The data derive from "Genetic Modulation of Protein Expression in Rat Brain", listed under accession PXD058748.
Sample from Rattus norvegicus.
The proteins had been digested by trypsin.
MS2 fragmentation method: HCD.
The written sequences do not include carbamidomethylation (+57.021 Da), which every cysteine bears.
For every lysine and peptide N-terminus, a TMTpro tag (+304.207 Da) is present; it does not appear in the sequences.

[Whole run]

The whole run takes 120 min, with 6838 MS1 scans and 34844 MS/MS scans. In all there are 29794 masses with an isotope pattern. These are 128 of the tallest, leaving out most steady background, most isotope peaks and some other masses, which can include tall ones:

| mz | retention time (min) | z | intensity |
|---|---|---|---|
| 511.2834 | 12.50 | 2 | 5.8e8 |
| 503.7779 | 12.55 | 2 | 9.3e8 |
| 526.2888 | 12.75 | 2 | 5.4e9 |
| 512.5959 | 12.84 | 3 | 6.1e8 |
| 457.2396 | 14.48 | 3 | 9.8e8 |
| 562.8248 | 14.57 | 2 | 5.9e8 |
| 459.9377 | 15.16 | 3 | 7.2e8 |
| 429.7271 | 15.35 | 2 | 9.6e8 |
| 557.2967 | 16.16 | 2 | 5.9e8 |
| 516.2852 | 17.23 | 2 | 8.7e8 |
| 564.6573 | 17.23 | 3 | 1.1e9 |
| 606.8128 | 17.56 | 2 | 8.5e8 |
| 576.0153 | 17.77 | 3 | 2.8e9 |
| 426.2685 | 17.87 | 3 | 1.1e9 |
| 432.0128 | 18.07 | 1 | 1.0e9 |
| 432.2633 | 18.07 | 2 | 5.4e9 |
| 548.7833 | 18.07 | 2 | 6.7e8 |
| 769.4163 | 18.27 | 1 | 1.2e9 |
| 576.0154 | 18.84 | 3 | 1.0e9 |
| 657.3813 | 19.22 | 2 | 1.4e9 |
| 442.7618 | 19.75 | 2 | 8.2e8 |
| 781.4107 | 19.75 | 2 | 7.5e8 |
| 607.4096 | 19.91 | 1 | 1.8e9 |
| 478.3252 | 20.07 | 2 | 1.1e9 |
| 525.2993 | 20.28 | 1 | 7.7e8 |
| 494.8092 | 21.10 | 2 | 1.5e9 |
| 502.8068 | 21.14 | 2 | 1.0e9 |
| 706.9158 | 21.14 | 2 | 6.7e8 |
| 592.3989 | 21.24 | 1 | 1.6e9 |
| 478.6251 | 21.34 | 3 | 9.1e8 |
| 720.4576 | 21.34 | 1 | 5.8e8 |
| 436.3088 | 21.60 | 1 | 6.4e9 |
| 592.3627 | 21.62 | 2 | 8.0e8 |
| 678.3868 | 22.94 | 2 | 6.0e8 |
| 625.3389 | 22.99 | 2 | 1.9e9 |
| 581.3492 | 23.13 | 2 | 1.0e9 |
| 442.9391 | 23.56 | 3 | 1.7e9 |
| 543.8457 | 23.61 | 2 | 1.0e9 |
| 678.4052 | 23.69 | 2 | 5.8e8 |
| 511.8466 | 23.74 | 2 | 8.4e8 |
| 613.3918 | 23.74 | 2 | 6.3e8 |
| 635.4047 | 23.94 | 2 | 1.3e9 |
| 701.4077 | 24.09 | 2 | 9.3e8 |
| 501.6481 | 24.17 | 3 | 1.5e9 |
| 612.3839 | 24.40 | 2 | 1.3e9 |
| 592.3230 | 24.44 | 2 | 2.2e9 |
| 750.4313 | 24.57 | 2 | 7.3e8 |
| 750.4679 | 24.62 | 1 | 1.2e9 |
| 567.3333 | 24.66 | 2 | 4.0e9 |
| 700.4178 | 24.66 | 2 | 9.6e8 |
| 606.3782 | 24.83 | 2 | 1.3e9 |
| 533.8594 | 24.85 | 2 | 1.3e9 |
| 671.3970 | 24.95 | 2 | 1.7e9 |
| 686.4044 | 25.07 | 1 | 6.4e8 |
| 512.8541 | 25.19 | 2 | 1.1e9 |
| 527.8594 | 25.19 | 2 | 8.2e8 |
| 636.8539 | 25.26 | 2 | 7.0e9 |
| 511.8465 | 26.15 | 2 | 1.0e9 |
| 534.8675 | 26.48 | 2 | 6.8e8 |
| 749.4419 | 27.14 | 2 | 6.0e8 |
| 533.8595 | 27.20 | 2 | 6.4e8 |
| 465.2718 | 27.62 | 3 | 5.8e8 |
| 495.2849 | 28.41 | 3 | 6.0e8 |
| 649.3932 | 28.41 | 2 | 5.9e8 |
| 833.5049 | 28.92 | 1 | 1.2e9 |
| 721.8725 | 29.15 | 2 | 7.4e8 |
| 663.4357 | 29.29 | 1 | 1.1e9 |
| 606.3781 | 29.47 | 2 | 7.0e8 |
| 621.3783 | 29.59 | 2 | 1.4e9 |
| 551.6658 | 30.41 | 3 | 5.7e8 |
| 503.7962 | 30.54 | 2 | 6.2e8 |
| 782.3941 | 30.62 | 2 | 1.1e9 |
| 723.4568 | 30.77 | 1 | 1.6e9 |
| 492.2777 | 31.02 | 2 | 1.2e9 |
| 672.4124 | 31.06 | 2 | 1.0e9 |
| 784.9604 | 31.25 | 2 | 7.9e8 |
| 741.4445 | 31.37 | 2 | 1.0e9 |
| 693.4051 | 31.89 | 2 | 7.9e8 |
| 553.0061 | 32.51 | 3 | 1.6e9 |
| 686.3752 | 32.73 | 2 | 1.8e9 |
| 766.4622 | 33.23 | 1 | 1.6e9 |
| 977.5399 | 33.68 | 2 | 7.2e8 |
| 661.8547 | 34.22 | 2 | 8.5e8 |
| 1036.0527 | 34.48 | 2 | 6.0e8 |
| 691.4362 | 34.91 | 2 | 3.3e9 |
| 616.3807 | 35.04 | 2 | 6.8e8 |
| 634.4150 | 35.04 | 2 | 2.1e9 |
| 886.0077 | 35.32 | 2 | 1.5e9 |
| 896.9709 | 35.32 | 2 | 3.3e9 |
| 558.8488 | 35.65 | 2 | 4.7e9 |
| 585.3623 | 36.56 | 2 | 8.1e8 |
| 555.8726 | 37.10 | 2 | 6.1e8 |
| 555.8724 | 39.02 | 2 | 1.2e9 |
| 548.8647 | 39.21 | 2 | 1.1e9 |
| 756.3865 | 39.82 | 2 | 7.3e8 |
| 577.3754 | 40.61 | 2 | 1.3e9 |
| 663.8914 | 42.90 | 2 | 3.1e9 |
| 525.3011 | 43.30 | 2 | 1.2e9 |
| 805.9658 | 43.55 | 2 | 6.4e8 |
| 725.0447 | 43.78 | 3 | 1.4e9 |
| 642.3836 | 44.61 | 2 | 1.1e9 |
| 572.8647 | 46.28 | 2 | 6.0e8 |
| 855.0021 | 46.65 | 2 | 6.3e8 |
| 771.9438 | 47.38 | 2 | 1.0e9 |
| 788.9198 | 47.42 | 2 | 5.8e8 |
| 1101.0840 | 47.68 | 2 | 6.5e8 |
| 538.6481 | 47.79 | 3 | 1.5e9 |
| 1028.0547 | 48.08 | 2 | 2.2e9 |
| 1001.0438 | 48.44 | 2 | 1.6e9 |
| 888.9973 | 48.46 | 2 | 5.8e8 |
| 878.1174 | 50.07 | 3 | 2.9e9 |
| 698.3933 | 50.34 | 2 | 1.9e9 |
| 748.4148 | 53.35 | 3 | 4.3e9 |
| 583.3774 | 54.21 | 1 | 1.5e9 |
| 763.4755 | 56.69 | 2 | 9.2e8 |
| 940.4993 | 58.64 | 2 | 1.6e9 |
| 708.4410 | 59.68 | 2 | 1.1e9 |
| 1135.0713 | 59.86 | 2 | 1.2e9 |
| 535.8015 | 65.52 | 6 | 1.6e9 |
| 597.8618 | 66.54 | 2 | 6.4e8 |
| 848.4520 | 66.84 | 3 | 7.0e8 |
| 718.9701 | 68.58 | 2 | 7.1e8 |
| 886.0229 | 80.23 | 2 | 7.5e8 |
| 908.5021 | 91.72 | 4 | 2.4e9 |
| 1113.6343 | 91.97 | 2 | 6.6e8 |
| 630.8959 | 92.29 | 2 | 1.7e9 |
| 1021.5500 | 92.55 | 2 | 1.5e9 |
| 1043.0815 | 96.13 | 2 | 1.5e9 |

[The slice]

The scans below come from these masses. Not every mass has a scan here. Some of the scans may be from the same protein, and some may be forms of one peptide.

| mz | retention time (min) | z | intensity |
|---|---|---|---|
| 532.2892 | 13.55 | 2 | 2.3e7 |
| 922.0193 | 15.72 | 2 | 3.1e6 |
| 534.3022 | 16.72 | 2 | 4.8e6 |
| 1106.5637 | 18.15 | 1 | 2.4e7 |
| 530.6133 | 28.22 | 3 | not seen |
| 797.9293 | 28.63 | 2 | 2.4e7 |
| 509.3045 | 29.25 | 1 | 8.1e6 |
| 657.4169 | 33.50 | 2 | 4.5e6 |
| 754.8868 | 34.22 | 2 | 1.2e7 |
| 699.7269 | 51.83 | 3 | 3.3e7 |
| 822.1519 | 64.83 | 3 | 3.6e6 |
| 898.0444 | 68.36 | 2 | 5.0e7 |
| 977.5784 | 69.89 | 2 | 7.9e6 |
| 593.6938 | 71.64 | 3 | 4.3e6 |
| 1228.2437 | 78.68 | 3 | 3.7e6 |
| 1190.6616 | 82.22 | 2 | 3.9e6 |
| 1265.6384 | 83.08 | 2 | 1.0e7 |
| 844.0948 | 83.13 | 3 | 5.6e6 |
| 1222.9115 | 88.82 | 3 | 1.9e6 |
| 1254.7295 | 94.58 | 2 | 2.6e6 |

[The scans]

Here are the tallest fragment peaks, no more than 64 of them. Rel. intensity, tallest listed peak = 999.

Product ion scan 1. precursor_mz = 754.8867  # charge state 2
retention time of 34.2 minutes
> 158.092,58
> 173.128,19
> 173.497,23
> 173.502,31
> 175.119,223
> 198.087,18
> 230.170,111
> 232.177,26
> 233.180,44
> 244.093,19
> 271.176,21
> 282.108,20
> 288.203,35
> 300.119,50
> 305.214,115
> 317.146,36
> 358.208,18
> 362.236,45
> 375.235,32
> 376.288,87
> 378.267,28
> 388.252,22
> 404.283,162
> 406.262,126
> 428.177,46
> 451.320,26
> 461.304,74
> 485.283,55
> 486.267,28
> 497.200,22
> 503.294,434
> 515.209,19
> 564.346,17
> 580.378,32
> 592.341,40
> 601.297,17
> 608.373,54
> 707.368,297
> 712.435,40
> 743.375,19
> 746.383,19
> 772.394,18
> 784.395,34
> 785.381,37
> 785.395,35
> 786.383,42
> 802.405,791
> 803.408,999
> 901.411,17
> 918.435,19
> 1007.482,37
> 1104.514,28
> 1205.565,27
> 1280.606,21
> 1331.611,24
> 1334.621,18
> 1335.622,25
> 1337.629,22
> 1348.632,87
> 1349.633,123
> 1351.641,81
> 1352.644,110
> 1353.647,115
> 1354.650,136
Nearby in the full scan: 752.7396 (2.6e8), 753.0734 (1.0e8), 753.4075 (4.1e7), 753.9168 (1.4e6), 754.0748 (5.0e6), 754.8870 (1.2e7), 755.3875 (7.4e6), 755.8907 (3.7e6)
Peptide: TWDPSDQSLR - 0.99
Source protein: Shisa family member 9 (Shisa9, A0A8I6ACW8)
Fragment matches: 802.405 [y7] | 503.294 [y4] | 707.368 [b3] | 175.119 [y1] | 406.262 [b1] | 305.214 [intact tag] | 158.092 [y1-NH3] | 485.283 [y4-H2O] | 300.119 [internal DPS] | 428.177 [internal PSDQ] | 592.341 [b2] | 785.381 [y7-NH3] | 288.203 [y2] | 784.395 [y7-H2O] | 375.235 [y3] | 378.267 [a1] | 486.267 [y4-NH3] | 271.176 [y2-NH3] | 282.108 [internal DPS-H2O] | 244.093 [internal DQ] | 515.209 [internal PSDQS] | 358.208 [y3-NH3] | 601.297 [y5-NH3] | 564.346 [a2]

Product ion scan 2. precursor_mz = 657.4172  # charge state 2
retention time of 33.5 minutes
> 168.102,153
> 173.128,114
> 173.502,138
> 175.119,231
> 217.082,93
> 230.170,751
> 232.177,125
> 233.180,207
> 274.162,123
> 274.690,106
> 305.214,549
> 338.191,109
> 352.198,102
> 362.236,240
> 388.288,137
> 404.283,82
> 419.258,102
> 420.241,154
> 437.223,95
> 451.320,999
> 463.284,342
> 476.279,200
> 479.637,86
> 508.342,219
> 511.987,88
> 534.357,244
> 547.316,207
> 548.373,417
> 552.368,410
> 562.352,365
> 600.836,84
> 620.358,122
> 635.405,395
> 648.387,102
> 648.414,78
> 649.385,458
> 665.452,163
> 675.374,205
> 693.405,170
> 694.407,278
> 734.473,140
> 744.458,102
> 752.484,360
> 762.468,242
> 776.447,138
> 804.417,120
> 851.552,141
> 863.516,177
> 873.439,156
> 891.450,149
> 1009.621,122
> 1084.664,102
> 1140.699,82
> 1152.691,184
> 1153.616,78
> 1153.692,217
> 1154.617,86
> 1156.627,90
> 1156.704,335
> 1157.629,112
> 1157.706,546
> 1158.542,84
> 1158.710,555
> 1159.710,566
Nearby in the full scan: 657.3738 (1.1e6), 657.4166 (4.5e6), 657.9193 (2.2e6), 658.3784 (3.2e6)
Peptide: GTVSLTK - 0.85; or GTVSITK - 0.15
I/L variants: identical fragment masses.
Source protein: Dehydrogenase/reductase 7 (Dhrs7, D4A0T8)
Fragment matches (first sequence): 451.320 [y1] | 305.214 [intact tag] | 649.385 [b4] | 552.368 [y2] | 562.352 [b3] | 752.484 [y4] | 463.284 [b2] | 534.357 [a3] | 762.468 [b5] | 362.236 [b1] | 863.516 [b6] | 665.452 [y3] | 851.552 [y5] | 734.473 [y4-H2O] | 744.458 [b5-H2O] | 648.414 [precursor-H2O²⁺]

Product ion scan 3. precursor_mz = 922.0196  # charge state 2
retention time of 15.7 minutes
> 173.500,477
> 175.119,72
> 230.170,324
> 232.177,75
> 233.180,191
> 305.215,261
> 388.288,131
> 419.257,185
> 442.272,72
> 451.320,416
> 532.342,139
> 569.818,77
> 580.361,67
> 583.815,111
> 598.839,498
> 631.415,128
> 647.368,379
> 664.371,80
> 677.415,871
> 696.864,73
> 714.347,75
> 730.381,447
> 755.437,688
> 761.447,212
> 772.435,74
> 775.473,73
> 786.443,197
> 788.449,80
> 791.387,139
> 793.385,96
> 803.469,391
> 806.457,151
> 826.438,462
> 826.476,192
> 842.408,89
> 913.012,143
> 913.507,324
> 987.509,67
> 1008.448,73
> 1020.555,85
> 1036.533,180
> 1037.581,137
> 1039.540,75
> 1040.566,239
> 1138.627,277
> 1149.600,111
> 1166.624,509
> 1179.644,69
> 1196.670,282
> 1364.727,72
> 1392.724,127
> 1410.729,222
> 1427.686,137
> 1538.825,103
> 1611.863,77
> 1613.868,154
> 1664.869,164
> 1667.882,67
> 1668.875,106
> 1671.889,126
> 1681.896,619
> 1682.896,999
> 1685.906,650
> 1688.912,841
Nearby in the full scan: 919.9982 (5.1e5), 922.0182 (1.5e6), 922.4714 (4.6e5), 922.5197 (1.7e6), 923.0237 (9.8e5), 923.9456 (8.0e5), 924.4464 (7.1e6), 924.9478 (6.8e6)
Peptide: NLDRPHEPEK - 0.99
Source protein: Actin-binding protein WASF1 (Wasf1, Q5BJU7)
Fragment matches: 677.415 [y3] | 1166.624 [b7] | 598.839 [y7²⁺] | 451.320 [y1] | 803.469 [b4] | 647.368 [b3] | 913.507 [precursor-NH3²⁺] | 1196.670 [y7] | 1138.627 [a7] | 305.215 [intact tag] | 1040.566 [y6] | 786.443 [b4-NH3] | 419.257 [b1] | 806.457 [y4] | 913.012 [precursor-H2O²⁺] | 532.342 [b2] | 1037.581 [b6] | 1392.724 [b9] | 1149.600 [b7-NH3] | 583.815 [b7²⁺] | 1020.555 [b6-NH3] | 788.449 [y4-H2O] | 775.473 [a4] | 696.864 [b9²⁺] | 1364.727 [a9] | 1179.644 [y7-NH3] | 580.361 [y2]

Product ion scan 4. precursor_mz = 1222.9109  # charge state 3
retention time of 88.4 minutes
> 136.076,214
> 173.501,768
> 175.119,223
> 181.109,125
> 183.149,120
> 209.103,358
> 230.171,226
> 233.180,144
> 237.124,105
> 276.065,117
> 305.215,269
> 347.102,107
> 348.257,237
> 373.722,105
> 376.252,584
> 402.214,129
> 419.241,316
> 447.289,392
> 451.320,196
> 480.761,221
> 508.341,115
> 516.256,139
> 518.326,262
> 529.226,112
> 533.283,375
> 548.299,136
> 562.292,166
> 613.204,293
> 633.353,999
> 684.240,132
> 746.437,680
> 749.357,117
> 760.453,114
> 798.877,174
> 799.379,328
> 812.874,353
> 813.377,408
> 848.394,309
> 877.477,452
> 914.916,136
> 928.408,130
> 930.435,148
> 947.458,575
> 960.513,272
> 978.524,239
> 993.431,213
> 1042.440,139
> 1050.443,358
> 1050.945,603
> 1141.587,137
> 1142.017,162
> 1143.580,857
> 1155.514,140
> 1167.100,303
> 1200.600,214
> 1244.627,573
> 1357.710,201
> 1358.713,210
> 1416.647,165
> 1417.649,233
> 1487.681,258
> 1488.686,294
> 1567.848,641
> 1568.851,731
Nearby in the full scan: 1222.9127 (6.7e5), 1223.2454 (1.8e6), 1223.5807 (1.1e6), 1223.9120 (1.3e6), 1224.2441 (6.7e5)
Peptide: AAADLMTYCDAHACEDPLITPVPTSENPFR - 0.99
Source protein: Guanine nucleotide-binding protein subunit gamma (Gng3, A6HZV1)
Fragment matches: 633.353 [b4] | 1143.580 [y10] | 1568.851 [y14 13C] | 746.437 [b5] | 1567.848 [y14] | 1050.945 [b16²⁺ 13C] | 376.252 [b1] | 947.458 [y8] | 1244.627 [y11] | 877.477 [b6] | 813.377 [b12²⁺ 13C] | 447.289 [b2] | 533.283 [y4] | 1050.443 [b16²⁺] | 209.103 [internal AH] | 812.874 [b12²⁺] | 419.241 [y3] | 848.394 [b13²⁺] | 1488.686 [b11 13C] | 960.513 [b7-H2O] | 305.215 [intact tag] | 518.326 [b3] | 1487.681 [b11] | 978.524 [b7] | 348.257 [a1] | 1417.649 [b10 13C] | 175.119 [y1] | 136.076 [imm(Y)] | 1358.713 [y12 13C] | 1357.710 [y12] | 1416.647 [b10] | 930.435 [y8-NH3] | 1155.514 [b18²⁺] | 516.256 [y4-NH3] | 1141.587 [b8] | 928.408 [b14²⁺] | 402.214 [y3-NH3] | 181.109 [internal AH-CO] | 276.065 [internal CD] | 749.357 [y6] | 529.226 [internal PTSEN] | 347.102 [internal CDA]

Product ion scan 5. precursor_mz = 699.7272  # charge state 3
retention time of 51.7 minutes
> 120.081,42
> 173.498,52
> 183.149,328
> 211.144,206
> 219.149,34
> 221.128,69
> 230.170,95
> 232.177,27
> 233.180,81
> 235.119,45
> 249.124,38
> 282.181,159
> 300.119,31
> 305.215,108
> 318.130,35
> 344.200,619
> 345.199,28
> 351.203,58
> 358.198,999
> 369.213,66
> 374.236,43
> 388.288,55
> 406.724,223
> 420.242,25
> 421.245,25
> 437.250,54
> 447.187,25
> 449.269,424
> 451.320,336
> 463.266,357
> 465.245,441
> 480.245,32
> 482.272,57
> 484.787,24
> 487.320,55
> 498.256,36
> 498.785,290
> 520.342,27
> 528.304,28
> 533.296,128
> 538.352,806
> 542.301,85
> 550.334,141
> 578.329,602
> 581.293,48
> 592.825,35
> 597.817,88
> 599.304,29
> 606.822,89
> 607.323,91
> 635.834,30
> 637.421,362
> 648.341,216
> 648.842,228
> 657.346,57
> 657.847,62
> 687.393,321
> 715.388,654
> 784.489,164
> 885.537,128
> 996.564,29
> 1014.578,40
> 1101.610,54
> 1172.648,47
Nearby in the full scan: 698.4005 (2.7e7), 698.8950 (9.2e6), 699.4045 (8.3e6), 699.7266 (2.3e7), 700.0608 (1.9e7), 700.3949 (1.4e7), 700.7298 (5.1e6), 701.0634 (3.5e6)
Peptide: CLHPLASETFVSK - 0.99
Source protein: Four and a half LIM domains protein 1 (Fhl1, A0A0G2K338)
Fragment matches: 358.198 [b3²⁺] | 538.352 [y2] | 715.388 [b3] | 578.329 [b2] | 465.245 [b1] | 637.421 [y3] | 463.266 [b5²⁺] | 451.320 [y1] | 183.149 [internal PL-CO] | 687.393 [a3] | 498.785 [b6²⁺] | 648.842 [b9-H2O²⁺ 13C] | 406.724 [b4²⁺] | 648.341 [b9-H2O²⁺] | 211.144 [internal PL] | 784.489 [y4] | 282.181 [internal PLA] | 550.334 [a2] | 885.537 [y5] | 533.296 [b7-H2O²⁺] | 305.215 [intact tag] | 607.323 [b8²⁺ 13C] | 606.822 [b8²⁺] | 597.817 [b8-H2O²⁺] | 542.301 [b7²⁺] | 221.128 [internal TF-CO] | 369.213 [internal PLAS] | 657.847 [b9²⁺ 13C] | 657.346 [b9²⁺] | 437.250 [a1] | 1101.610 [y7] | 1172.648 [y8] | 235.119 [internal HP] | 120.081 [imm(F)] | 1014.578 [y6] | 249.124 [internal TF] | 498.256 [internal PLASE] | 318.130 [internal SET] | 300.119 [internal SET-H2O] | 599.304 [internal PLASET] | 996.564 [b6] | 520.342 [y2-H2O]

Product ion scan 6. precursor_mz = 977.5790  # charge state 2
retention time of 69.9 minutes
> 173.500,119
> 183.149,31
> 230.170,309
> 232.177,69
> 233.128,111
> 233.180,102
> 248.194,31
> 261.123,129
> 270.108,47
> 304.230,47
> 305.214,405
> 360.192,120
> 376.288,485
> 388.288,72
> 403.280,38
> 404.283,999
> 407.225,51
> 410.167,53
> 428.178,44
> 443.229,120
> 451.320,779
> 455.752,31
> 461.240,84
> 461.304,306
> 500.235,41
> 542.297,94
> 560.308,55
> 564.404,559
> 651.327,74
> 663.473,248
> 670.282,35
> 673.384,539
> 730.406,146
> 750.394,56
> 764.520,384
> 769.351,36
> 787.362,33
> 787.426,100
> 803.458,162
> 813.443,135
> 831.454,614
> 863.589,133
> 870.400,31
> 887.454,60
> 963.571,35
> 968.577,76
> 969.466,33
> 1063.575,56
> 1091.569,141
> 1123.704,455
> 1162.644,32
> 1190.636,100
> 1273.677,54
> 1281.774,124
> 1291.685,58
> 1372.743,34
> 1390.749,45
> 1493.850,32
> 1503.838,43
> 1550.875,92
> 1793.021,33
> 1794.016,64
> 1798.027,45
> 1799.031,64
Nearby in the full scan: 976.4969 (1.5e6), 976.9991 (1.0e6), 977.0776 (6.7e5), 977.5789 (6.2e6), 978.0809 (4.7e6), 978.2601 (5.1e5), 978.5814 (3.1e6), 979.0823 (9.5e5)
Peptide: VGPDGTPYVTVLK - 0.99
Source protein: Fibroblast growth factor receptor (Fgfr3, A0A0G2K210)
Fragment matches: 404.283 [b1] | 451.320 [y1] | 831.454 [b6] | 564.404 [y2] | 673.384 [b4] | 376.288 [a1] | 1123.704 [y7] | 305.214 [intact tag] | 764.520 [y4] | 461.304 [b2] | 663.473 [y3] | 803.458 [a6] | 730.406 [b5] | 1091.569 [b8] | 813.443 [b6-H2O] | 863.589 [y5] | 261.123 [internal PY] | 1281.774 [y9] | 360.192 [internal PYV] | 233.128 [internal PY-CO] | 1190.636 [b9] | 1550.875 [y12] | 461.240 [internal TPYV] | 968.577 [precursor-H2O²⁺] | 1291.685 [b10] | 1063.575 [a8] | 560.308 [internal PYVTV] | 1273.677 [b10-H2O] | 270.108 [internal GPD] | 1390.749 [b11] | 1503.838 [b12] | 1372.743 [b11-H2O] | 1493.850 [y11] | 1162.644 [a9]

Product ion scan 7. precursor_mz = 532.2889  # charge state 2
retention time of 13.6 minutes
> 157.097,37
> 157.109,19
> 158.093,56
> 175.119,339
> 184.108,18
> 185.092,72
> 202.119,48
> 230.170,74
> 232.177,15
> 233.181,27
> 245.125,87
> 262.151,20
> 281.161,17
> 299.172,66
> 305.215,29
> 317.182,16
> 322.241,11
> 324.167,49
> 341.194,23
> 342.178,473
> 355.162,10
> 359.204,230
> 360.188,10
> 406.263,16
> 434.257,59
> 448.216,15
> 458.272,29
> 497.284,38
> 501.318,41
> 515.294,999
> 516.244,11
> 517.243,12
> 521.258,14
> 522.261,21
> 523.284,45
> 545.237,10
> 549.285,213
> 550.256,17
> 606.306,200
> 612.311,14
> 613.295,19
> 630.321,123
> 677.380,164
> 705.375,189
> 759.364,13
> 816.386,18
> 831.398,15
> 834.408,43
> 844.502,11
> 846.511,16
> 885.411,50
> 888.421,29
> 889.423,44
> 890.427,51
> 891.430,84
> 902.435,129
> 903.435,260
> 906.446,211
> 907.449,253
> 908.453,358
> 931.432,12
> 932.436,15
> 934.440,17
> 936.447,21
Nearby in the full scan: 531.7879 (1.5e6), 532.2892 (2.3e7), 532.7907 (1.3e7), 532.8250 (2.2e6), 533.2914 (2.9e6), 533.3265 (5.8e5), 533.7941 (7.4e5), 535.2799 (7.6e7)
Peptide: EDGVPSR - 0.99
Source protein: MAP/microtubule affinity-regulating kinase 3 (Mark3, Q8VHF0)
Fragment matches: 515.294 [y5] | 342.178 [y3-NH3] | 175.119 [y1] | 359.204 [y3] | 549.285 [b2] | 606.306 [b3] | 705.375 [b4] | 677.380 [a4] | 630.321 [y6] | 245.125 [y2-NH3] | 185.092 [internal PS] | 434.257 [b1] | 158.093 [y1-NH3] | 523.284 [precursor-H2O²⁺] | 497.284 [y5-H2O] | 157.097 [internal GV] | 305.215 [intact tag] | 458.272 [y4] | 341.194 [y3-H2O] | 262.151 [y2] | 157.109 [y1-H2O] | 613.295 [y6-NH3] | 406.263 [a1] | 612.311 [y6-H2O]

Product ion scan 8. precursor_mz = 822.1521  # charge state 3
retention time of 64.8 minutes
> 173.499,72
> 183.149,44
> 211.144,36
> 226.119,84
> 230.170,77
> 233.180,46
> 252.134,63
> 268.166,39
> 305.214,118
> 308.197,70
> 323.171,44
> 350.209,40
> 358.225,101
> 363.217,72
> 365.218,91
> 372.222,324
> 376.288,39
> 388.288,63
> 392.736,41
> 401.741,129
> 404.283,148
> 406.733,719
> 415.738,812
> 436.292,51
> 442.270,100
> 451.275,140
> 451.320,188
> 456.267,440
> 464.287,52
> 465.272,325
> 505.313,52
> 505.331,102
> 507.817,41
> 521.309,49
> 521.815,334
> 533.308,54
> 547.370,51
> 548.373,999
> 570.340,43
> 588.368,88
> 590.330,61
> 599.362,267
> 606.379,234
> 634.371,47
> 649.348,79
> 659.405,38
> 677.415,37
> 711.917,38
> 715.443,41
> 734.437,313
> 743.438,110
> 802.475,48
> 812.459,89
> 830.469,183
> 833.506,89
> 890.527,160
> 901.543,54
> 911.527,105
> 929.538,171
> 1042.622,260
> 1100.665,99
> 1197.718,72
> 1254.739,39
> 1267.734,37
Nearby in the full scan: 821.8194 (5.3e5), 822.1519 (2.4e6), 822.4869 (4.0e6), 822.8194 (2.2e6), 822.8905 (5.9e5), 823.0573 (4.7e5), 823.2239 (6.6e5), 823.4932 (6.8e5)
Peptide: VTTHSVLPAGPPLGVGEPK - 0.99
Source protein: Neuronal tyrosine-phosphorylated phosphoinositide-3-kinase adaptor 1 (Nyap1, D3ZDP7)
Fragment matches: 548.373 [y2] | 415.738 [b5²⁺] | 406.733 [b5-H2O²⁺] | 456.267 [b6-H2O²⁺] | 521.815 [b7²⁺] | 465.272 [b6²⁺] | 372.222 [b4²⁺] | 734.437 [y4] | 599.362 [y9²⁺] | 1042.622 [b7] | 606.379 [b3] | 451.320 [y1] | 830.469 [b5] | 929.538 [b6] | 890.527 [y6] | 404.283 [b1] | 305.214 [intact tag] | 743.438 [b4] | 911.527 [b6-H2O] | 505.331 [b2] | 1100.665 [y8] | 365.218 [internal GPPL] | 812.459 [b5-H2O] | 833.506 [y5] | 588.368 [b3-H2O] | 226.119 [internal PAG] | 363.217 [b4-H2O²⁺] | 1197.718 [y9] | 308.197 [internal PPL] | 252.134 [internal GPP] | 533.308 [internal PAGPPL] | 901.543 [a6] | 464.287 [internal PPLGV] | 521.309 [internal PPLGVG] | 802.475 [a5] | 634.371 [b10²⁺] | 183.149 [internal LP-CO] | 323.171 [internal PAGP] | 570.340 [b8²⁺] | 715.443 [a4] | 1254.739 [y10] | 376.288 [a1] | 268.166 [internal PLG] | 659.405 [y3-H2O] | 711.917 [y12²⁺] | 1267.734 [b10] | 677.415 [y3] | 211.144 [internal LP]

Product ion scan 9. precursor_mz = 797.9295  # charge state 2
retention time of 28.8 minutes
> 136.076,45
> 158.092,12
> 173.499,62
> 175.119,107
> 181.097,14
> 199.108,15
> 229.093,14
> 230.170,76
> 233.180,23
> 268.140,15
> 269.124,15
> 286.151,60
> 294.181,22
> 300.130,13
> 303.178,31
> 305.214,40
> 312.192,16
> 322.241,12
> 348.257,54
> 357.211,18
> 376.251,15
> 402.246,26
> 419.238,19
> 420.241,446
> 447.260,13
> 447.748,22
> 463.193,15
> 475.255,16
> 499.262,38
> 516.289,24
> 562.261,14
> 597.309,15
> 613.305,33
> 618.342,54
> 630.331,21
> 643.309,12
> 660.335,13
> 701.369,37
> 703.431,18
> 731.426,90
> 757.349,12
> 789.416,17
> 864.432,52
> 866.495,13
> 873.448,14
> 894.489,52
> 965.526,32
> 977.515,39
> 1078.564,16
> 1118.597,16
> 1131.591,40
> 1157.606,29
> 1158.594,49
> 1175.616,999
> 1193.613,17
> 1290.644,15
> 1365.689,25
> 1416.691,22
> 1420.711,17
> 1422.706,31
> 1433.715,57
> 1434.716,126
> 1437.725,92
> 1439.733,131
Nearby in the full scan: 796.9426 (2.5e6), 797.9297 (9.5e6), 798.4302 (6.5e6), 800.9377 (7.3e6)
Peptide: DPTLYANNVQR - 0.99
Source protein: 1-acylglycerol-3-phosphate O-acyltransferase 7 (Lysophosphatidic acid acyltransferase, eta) (Predicted) (Lpcat4, A6HP43)
Fragment matches: 1175.616 [y10] | 420.241 [b1] | 175.119 [y1] | 731.426 [b4] | 286.151 [y2-NH3] | 618.342 [b3] | 864.432 [y7] | 894.489 [b5] | 1158.594 [y10-NH3] | 136.076 [imm(Y)] | 305.214 [intact tag] | 977.515 [y8] | 499.262 [y4-NH3] | 701.369 [y6] | 613.305 [y5-NH3] | 965.526 [b6] | 303.178 [y2] | 1157.606 [y10-H2O] | 402.246 [y3] | 516.289 [y4] | 294.181 [internal PTL-H2O] | 630.331 [y5] | 703.431 [a4] | 1193.613 [b8] | 789.416 [precursor-NH3²⁺] | 312.192 [internal PTL] | 1078.564 [y9] | 475.255 [internal PTLY] | 199.108 [internal PT] | 463.193 [internal YANN] | 181.097 [internal PT-H2O] | 229.093 [internal NN] | 660.335 [internal PTLYAN] | 300.130 [internal ANN] | 866.495 [a5] | 158.092 [y1-NH3]

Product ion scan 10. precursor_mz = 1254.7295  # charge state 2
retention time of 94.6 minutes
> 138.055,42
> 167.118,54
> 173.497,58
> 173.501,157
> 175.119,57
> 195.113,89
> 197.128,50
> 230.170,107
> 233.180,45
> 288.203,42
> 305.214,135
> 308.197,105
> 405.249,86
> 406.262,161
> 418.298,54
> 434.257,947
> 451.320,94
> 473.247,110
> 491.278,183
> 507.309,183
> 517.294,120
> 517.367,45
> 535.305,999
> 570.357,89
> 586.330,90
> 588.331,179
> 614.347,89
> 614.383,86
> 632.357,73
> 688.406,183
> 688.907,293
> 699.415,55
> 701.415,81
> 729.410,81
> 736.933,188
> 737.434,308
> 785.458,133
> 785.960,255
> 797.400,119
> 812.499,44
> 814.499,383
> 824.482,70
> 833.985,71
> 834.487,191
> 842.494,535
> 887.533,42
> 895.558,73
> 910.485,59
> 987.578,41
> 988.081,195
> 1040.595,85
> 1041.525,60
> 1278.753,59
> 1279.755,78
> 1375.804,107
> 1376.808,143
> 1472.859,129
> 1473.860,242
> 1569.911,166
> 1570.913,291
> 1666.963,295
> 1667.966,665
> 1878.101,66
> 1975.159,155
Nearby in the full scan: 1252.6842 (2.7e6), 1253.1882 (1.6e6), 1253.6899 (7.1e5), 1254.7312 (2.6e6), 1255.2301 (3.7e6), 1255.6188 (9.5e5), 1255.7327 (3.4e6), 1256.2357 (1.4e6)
Peptide: ETPPLPPPPPAANLLLLGPSGR - 0.99
Source protein: Neuronal tyrosine-phosphorylated phosphoinositide-3-kinase adaptor 1 (Nyap1, D3ZDP7)
Fragment matches: 535.305 [b2] | 434.257 [b1] | 842.494 [b5] | 814.499 [a5] | 737.434 [y15²⁺ 13C] | 1666.963 [y17] | 688.907 [y14²⁺ 13C] | 1570.913 [y16 13C] | 736.933 [y15²⁺] | 688.406 [y14²⁺] | 507.309 [a2] | 1569.911 [y16] | 406.262 [a1] | 1376.808 [y14 13C] | 305.214 [intact tag] | 785.458 [y16²⁺] | 1472.859 [y15] | 517.294 [b2-H2O] | 473.247 [y5] | 1375.804 [y14] | 308.197 [internal PPL] | 586.330 [y6] | 614.347 [b3-H2O] | 195.113 [internal PP] | 405.249 [internal PPLP] | 729.410 [b4] | 701.415 [a4] | 1279.755 [y13 13C] | 632.357 [b3] | 833.985 [y17²⁺] | 824.482 [b5-H2O] | 1278.753 [y13] | 175.119 [y1] | 699.415 [y7] | 167.118 [internal PP-CO] | 812.499 [y8] | 987.578 [y20²⁺]

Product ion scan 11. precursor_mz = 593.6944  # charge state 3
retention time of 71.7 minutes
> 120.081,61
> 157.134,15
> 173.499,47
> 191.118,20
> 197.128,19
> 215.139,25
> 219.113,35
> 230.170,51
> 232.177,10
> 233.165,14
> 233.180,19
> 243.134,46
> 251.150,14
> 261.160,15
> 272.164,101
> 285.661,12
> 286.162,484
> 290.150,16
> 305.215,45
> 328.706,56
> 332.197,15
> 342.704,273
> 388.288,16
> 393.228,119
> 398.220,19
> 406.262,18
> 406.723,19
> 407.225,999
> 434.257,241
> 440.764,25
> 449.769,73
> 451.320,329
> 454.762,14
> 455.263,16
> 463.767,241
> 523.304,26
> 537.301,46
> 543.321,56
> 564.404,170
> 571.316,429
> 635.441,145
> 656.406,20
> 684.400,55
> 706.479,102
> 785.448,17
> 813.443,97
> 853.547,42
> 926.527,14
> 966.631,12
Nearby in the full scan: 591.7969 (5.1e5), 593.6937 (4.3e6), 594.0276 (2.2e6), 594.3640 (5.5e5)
Peptide: EHLEIFAAIK - 0.99
Source protein: ATP-binding cassette, subfamily A (ABC1), member 8a (Abca8a, D3ZCF8)
Fragment matches: 407.225 [b4²⁺] | 286.162 [b2²⁺] | 571.316 [b2] | 451.320 [y1] | 342.704 [b3²⁺] | 434.257 [b1] | 463.767 [b5²⁺] | 564.404 [y2] | 635.441 [y3] | 706.479 [y4] | 813.443 [b4] | 120.081 [imm(F)] | 543.321 [a2] | 684.400 [b3] | 243.134 [internal LE] | 537.301 [b6²⁺] | 305.215 [intact tag] | 853.547 [y5] | 219.113 [internal FA] | 215.139 [internal LE-CO] | 191.118 [internal FA-CO] | 656.406 [a3] | 398.220 [b4-H2O²⁺] | 406.262 [a1] | 785.448 [a4] | 290.150 [internal FAA] | 332.197 [internal IFA] | 261.160 [internal IF] | 233.165 [internal IF-CO] | 926.527 [b5] | 454.762 [b5-H2O²⁺] | 251.150 [internal HL] | 966.631 [y6]

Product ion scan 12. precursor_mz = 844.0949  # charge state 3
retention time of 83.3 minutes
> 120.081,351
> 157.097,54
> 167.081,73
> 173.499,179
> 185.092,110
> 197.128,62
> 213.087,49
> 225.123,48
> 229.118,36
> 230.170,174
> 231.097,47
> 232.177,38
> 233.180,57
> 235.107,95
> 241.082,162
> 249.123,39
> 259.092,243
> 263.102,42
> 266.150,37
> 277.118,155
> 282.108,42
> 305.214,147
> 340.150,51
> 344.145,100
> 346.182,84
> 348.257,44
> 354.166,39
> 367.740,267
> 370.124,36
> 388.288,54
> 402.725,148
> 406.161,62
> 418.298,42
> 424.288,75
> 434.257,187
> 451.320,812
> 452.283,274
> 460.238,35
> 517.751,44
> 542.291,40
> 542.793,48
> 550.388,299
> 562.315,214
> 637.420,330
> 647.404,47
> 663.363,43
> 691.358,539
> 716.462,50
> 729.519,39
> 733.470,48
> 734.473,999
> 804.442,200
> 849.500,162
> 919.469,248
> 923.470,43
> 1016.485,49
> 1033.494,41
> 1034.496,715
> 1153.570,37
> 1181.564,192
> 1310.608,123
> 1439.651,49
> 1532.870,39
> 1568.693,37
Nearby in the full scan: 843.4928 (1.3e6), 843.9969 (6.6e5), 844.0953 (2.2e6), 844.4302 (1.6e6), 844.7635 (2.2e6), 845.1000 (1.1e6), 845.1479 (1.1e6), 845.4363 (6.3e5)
Peptide: EQELDDFEEELDPSVK - 0.99
Source protein: ATP-binding cassette, subfamily A (ABC1), member 8a (Abca8a, D3ZCF8)
Fragment matches: 734.473 [y4] | 451.320 [y1] | 1034.496 [b6] | 691.358 [b3] | 120.081 [imm(F)] | 637.420 [y3] | 550.388 [y2] | 367.740 [y4²⁺] | 919.469 [b5] | 259.092 [internal EE] | 562.315 [b2] | 804.442 [b4] | 1181.564 [b7] | 434.257 [b1] | 241.082 [internal EE-H2O] | 849.500 [y5] | 277.118 [internal FE] | 305.214 [intact tag] | 1310.608 [b8] | 185.092 [internal PS] | 344.145 [internal LDD] | 235.107 [internal DF-CO] | 167.081 [internal PS-H2O] | 406.161 [internal FEE] | 157.097 [internal PS-CO] | 716.462 [y4-H2O] | 1439.651 [b9] | 213.087 [internal DP] | 1016.485 [b6-H2O] | 231.097 [internal EE-CO] | 663.363 [a3] | 263.102 [internal DF] | 249.123 [internal FE-CO] | 1153.570 [a7] | 1568.693 [b10] | 229.118 [internal LD]

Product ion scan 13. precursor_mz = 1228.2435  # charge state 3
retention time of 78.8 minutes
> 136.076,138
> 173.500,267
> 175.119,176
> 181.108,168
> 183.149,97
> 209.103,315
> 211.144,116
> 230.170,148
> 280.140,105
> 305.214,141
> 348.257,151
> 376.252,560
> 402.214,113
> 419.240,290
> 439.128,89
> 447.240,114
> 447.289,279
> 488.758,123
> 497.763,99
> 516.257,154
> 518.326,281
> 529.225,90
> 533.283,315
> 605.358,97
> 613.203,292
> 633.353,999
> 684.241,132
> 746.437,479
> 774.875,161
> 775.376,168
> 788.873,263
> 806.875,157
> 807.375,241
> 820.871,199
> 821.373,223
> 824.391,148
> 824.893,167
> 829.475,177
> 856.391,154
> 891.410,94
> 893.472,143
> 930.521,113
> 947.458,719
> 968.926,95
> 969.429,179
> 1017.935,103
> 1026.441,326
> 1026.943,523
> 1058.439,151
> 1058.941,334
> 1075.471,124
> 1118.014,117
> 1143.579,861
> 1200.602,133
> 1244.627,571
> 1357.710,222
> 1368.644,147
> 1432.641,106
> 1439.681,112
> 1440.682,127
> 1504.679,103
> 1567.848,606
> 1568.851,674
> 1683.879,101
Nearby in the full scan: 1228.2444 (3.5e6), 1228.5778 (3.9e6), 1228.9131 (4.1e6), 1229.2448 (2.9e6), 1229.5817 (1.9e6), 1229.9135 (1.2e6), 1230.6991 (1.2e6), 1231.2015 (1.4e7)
Against scan 4, the neutral mass is about 16.00 Da heavier. Recurring here: scan 4's y1, y3, y4, y8, y10, y11, y12 and y14. Moved by the same mass, divided by the ion's charge: that scan's b6 to 893.472, b10 to 1432.641, b12²⁺ to 820.871, b13²⁺ to 856.391, b16²⁺ to 1058.439.
Peptide: AAADLM[Oxidation]TYCDAHACEDPLITPVPTSENPFR - 0.99
Source protein: Guanine nucleotide-binding protein subunit gamma (Gng3, A6HZV1)
Fragment matches: 633.353 [b4] | 1143.579 [y10] | 947.458 [y8] | 1568.851 [y14 13C] | 1567.848 [y14] | 1244.627 [y11] | 376.252 [b1] | 746.437 [b5] | 1058.941 [b16²⁺ 13C] | 209.103 [internal AH] | 533.283 [y4] | 419.240 [y3] | 518.326 [b3] | 447.289 [b2] | 821.373 [b12²⁺ 13C] | 1357.710 [y12] | 820.871 [b12²⁺] | 829.475 [b6-CH4SO] | 175.119 [y1] | 181.108 [internal AH-CO] | 856.391 [b13²⁺] | 516.257 [y4-NH3] | 348.257 [a1] | 1058.439 [b16²⁺] | 1368.644 [b22²⁺] | 893.472 [b6] | 305.214 [intact tag] | 136.076 [imm(Y)] | 1440.682 [b11-CH4SO 13C] | 211.144 [internal PL] | 402.214 [y3-NH3] | 930.521 [b7-CH4SO] | 1439.681 [b11-CH4SO] | 1432.641 [b10] | 280.140 [internal AHA] | 605.358 [a4] | 183.149 [internal PL-CO] | 529.225 [internal PTSEN] | 439.128 [internal YCD]

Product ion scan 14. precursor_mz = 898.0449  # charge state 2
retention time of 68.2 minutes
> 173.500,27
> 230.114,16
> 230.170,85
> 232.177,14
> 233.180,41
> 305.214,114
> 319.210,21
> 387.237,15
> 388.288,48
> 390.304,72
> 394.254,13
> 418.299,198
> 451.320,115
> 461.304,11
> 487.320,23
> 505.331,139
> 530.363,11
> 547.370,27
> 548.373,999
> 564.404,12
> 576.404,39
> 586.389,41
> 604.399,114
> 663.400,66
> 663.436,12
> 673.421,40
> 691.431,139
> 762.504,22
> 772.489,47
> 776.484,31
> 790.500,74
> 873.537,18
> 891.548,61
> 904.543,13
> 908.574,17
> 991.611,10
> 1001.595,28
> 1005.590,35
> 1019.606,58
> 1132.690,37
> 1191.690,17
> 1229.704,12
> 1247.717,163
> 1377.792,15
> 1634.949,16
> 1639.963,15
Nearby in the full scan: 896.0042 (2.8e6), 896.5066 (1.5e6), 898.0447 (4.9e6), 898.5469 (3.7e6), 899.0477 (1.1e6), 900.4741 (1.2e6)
Peptide: LSVSVTQLDPK - 0.99
Source protein: Actin-binding protein WASF1 (Wasf1, Q5BJU7)
Fragment matches: 548.373 [y2] | 418.299 [b1] | 1247.717 [b9] | 505.331 [b2] | 691.431 [b4] | 451.320 [y1] | 604.399 [b3] | 305.214 [intact tag] | 790.500 [b5] | 390.304 [a1] | 663.400 [y3] | 891.548 [b6] | 1019.606 [b7] | 772.489 [b5-H2O] | 586.389 [b3-H2O] | 673.421 [b4-H2O] | 576.404 [a3] | 1132.690 [b8] | 1005.590 [y6] | 776.484 [y4] | 1001.595 [b7-H2O] | 487.320 [b2-H2O] | 762.504 [a5] | 873.537 [b6-H2O] | 1191.690 [y8] | 230.114 [internal TQ] | 1377.792 [y10] | 904.543 [y5] | 1229.704 [b9-H2O] | 663.436 [a4] | 530.363 [y2-H2O] | 991.611 [a7]

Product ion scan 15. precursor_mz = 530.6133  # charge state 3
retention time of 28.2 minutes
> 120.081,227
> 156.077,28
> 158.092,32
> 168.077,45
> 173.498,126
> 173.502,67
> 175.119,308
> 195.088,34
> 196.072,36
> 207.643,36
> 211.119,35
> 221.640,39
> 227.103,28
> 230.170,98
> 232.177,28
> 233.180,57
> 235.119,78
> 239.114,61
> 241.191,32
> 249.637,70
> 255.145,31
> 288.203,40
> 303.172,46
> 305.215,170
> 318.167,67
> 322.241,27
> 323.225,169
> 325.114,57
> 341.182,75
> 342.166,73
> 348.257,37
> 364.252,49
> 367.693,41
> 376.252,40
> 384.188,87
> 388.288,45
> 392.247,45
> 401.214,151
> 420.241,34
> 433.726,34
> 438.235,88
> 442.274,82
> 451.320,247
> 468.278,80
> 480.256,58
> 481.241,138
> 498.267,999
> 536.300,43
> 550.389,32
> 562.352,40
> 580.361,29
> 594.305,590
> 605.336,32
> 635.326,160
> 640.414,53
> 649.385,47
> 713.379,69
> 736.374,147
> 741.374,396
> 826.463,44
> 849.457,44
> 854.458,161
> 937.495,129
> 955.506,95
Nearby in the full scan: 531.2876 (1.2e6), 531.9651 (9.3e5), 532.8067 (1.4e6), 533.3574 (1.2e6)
Peptide: SSDFLTHPPER - 0.99
Source protein: Protocadherin gamma-C5 (Pcdhgc5, C6JUM5)
Fragment matches: 498.267 [y4] | 594.305 [b3] | 741.374 [b4] | 175.119 [y1] | 120.081 [imm(F)] | 305.215 [intact tag] | 854.458 [b5] | 635.326 [y5] | 401.214 [y3] | 736.374 [y6] | 481.241 [y4-NH3] | 937.495 [b6-H2O] | 955.506 [b6] | 384.188 [y3-NH3] | 235.119 [internal HP] | 249.637 [y4²⁺] | 713.379 [a4] | 318.167 [y5²⁺] | 239.114 [internal TH] | 480.256 [y4-H2O] | 364.252 [a1] | 392.247 [b1] | 849.457 [y7] | 826.463 [a5] | 211.119 [internal TH-CO] | 158.092 [y1-NH3] | 227.103 [internal PE]

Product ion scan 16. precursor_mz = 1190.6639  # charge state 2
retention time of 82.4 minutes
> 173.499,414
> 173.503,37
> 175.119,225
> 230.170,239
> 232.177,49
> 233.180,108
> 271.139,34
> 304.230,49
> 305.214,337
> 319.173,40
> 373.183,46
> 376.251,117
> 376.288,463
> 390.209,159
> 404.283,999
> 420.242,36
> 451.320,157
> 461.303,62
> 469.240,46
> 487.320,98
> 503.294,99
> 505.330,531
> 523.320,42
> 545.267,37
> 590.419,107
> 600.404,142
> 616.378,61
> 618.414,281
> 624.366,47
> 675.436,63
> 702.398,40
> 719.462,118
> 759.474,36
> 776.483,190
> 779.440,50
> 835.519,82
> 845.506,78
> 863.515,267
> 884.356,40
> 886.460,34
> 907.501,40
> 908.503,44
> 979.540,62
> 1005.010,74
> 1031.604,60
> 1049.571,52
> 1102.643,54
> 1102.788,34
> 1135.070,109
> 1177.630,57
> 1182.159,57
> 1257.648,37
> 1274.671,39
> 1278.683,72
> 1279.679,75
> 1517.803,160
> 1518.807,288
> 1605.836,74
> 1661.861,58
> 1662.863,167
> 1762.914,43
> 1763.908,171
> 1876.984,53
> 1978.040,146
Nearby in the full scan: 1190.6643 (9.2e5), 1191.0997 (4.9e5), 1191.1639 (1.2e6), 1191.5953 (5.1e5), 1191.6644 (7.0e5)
Peptide: VTITGSPAATQAAQYLISQR - 0.99
Source protein: NOVA alternative splicing regulator 2 (Nova2, F1M4H5)
Fragment matches: 404.283 [b1] | 505.330 [b2] | 376.288 [a1] | 305.214 [intact tag] | 1518.807 [y14 13C] | 618.414 [b3] | 863.515 [b6] | 175.119 [y1] | 776.483 [b5] | 1517.803 [y14] | 390.209 [y3] | 600.404 [b3-H2O] | 719.462 [b4] | 590.419 [a3] | 503.294 [y4] | 487.320 [b2-H2O] | 835.519 [a6] | 845.506 [b6-H2O] | 1279.679 [y11 13C] | 1278.683 [y11] | 616.378 [y5] | 1031.604 [b8] | 1661.861 [y16] | 1177.630 [y10] | 1102.643 [b9] | 1049.571 [y9] | 779.440 [y6] | 469.240 [internal PAATQ] | 373.183 [y3-NH3] | 908.503 [y7 13C] | 1762.914 [y17] | 907.501 [y7] | 271.139 [internal QAA]

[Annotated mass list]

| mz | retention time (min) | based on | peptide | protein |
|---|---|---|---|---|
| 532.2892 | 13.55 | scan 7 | EDGVPSR | Mark3 |
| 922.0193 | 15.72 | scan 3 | NLDRPHEPEK | Wasf1 |
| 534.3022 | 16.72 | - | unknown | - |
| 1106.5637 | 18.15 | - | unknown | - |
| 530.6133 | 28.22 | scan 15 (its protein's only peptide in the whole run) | SSDFLTHPPER | Pcdhgc5 (rests on one peptide) |
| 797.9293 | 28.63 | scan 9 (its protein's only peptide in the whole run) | DPTLYANNVQR | Lpcat4 (rests on one peptide) |
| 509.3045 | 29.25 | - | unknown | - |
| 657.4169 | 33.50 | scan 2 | GTVSLTK | Dhrs7 |
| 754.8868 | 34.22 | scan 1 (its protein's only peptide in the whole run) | TWDPSDQSLR | Shisa9 (rests on one peptide) |
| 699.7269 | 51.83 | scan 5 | CLHPLASETFVSK | Fhl1 |
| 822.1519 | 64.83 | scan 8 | VTTHSVLPAGPPLGVGEPK | Nyap1 |
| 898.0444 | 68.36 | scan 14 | LSVSVTQLDPK | Wasf1 |
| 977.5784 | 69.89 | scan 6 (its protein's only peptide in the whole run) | VGPDGTPYVTVLK | Fgfr3 (rests on one peptide) |
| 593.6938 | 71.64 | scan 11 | EHLEIFAAIK | Abca8a |
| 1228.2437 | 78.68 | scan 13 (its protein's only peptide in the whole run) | AAADLM[Oxidation]TYCDAHACEDPLITPVPTSENPFR | Gng3 (rests on one peptide) |
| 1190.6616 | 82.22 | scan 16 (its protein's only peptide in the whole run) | VTITGSPAATQAAQYLISQR | Nova2 (rests on one peptide) |
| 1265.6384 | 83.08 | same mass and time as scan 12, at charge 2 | EQELDDFEEELDPSVK | Abca8a |
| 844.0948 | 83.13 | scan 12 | EQELDDFEEELDPSVK | Abca8a |
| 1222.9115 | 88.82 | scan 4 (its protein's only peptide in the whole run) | AAADLMTYCDAHACEDPLITPVPTSENPFR | Gng3 (rests on one peptide) |
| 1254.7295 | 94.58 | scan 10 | ETPPLPPPPPAANLLLLGPSGR | Nyap1 |

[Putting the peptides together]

- Scans 3 and 14: 2 peptides of Actin-binding protein WASF1 (Wasf1, Q5BJU7). These scans cover residues 76-86 and 183-192 of its 559 residues.
- Scans 8 and 10: 2 peptides of Neuronal tyrosine-phosphorylated phosphoinositide-3-kinase adaptor 1 (Nyap1, D3ZDP7). These scans cover residues 382-403 and 470-488 of its 836 residues.
- Scans 11 and 12: 2 peptides of ATP-binding cassette, subfamily A (ABC1), member 8a (Abca8a, D3ZCF8). These scans cover residues 1381-1390 and 1600-1615 of its 1624 residues.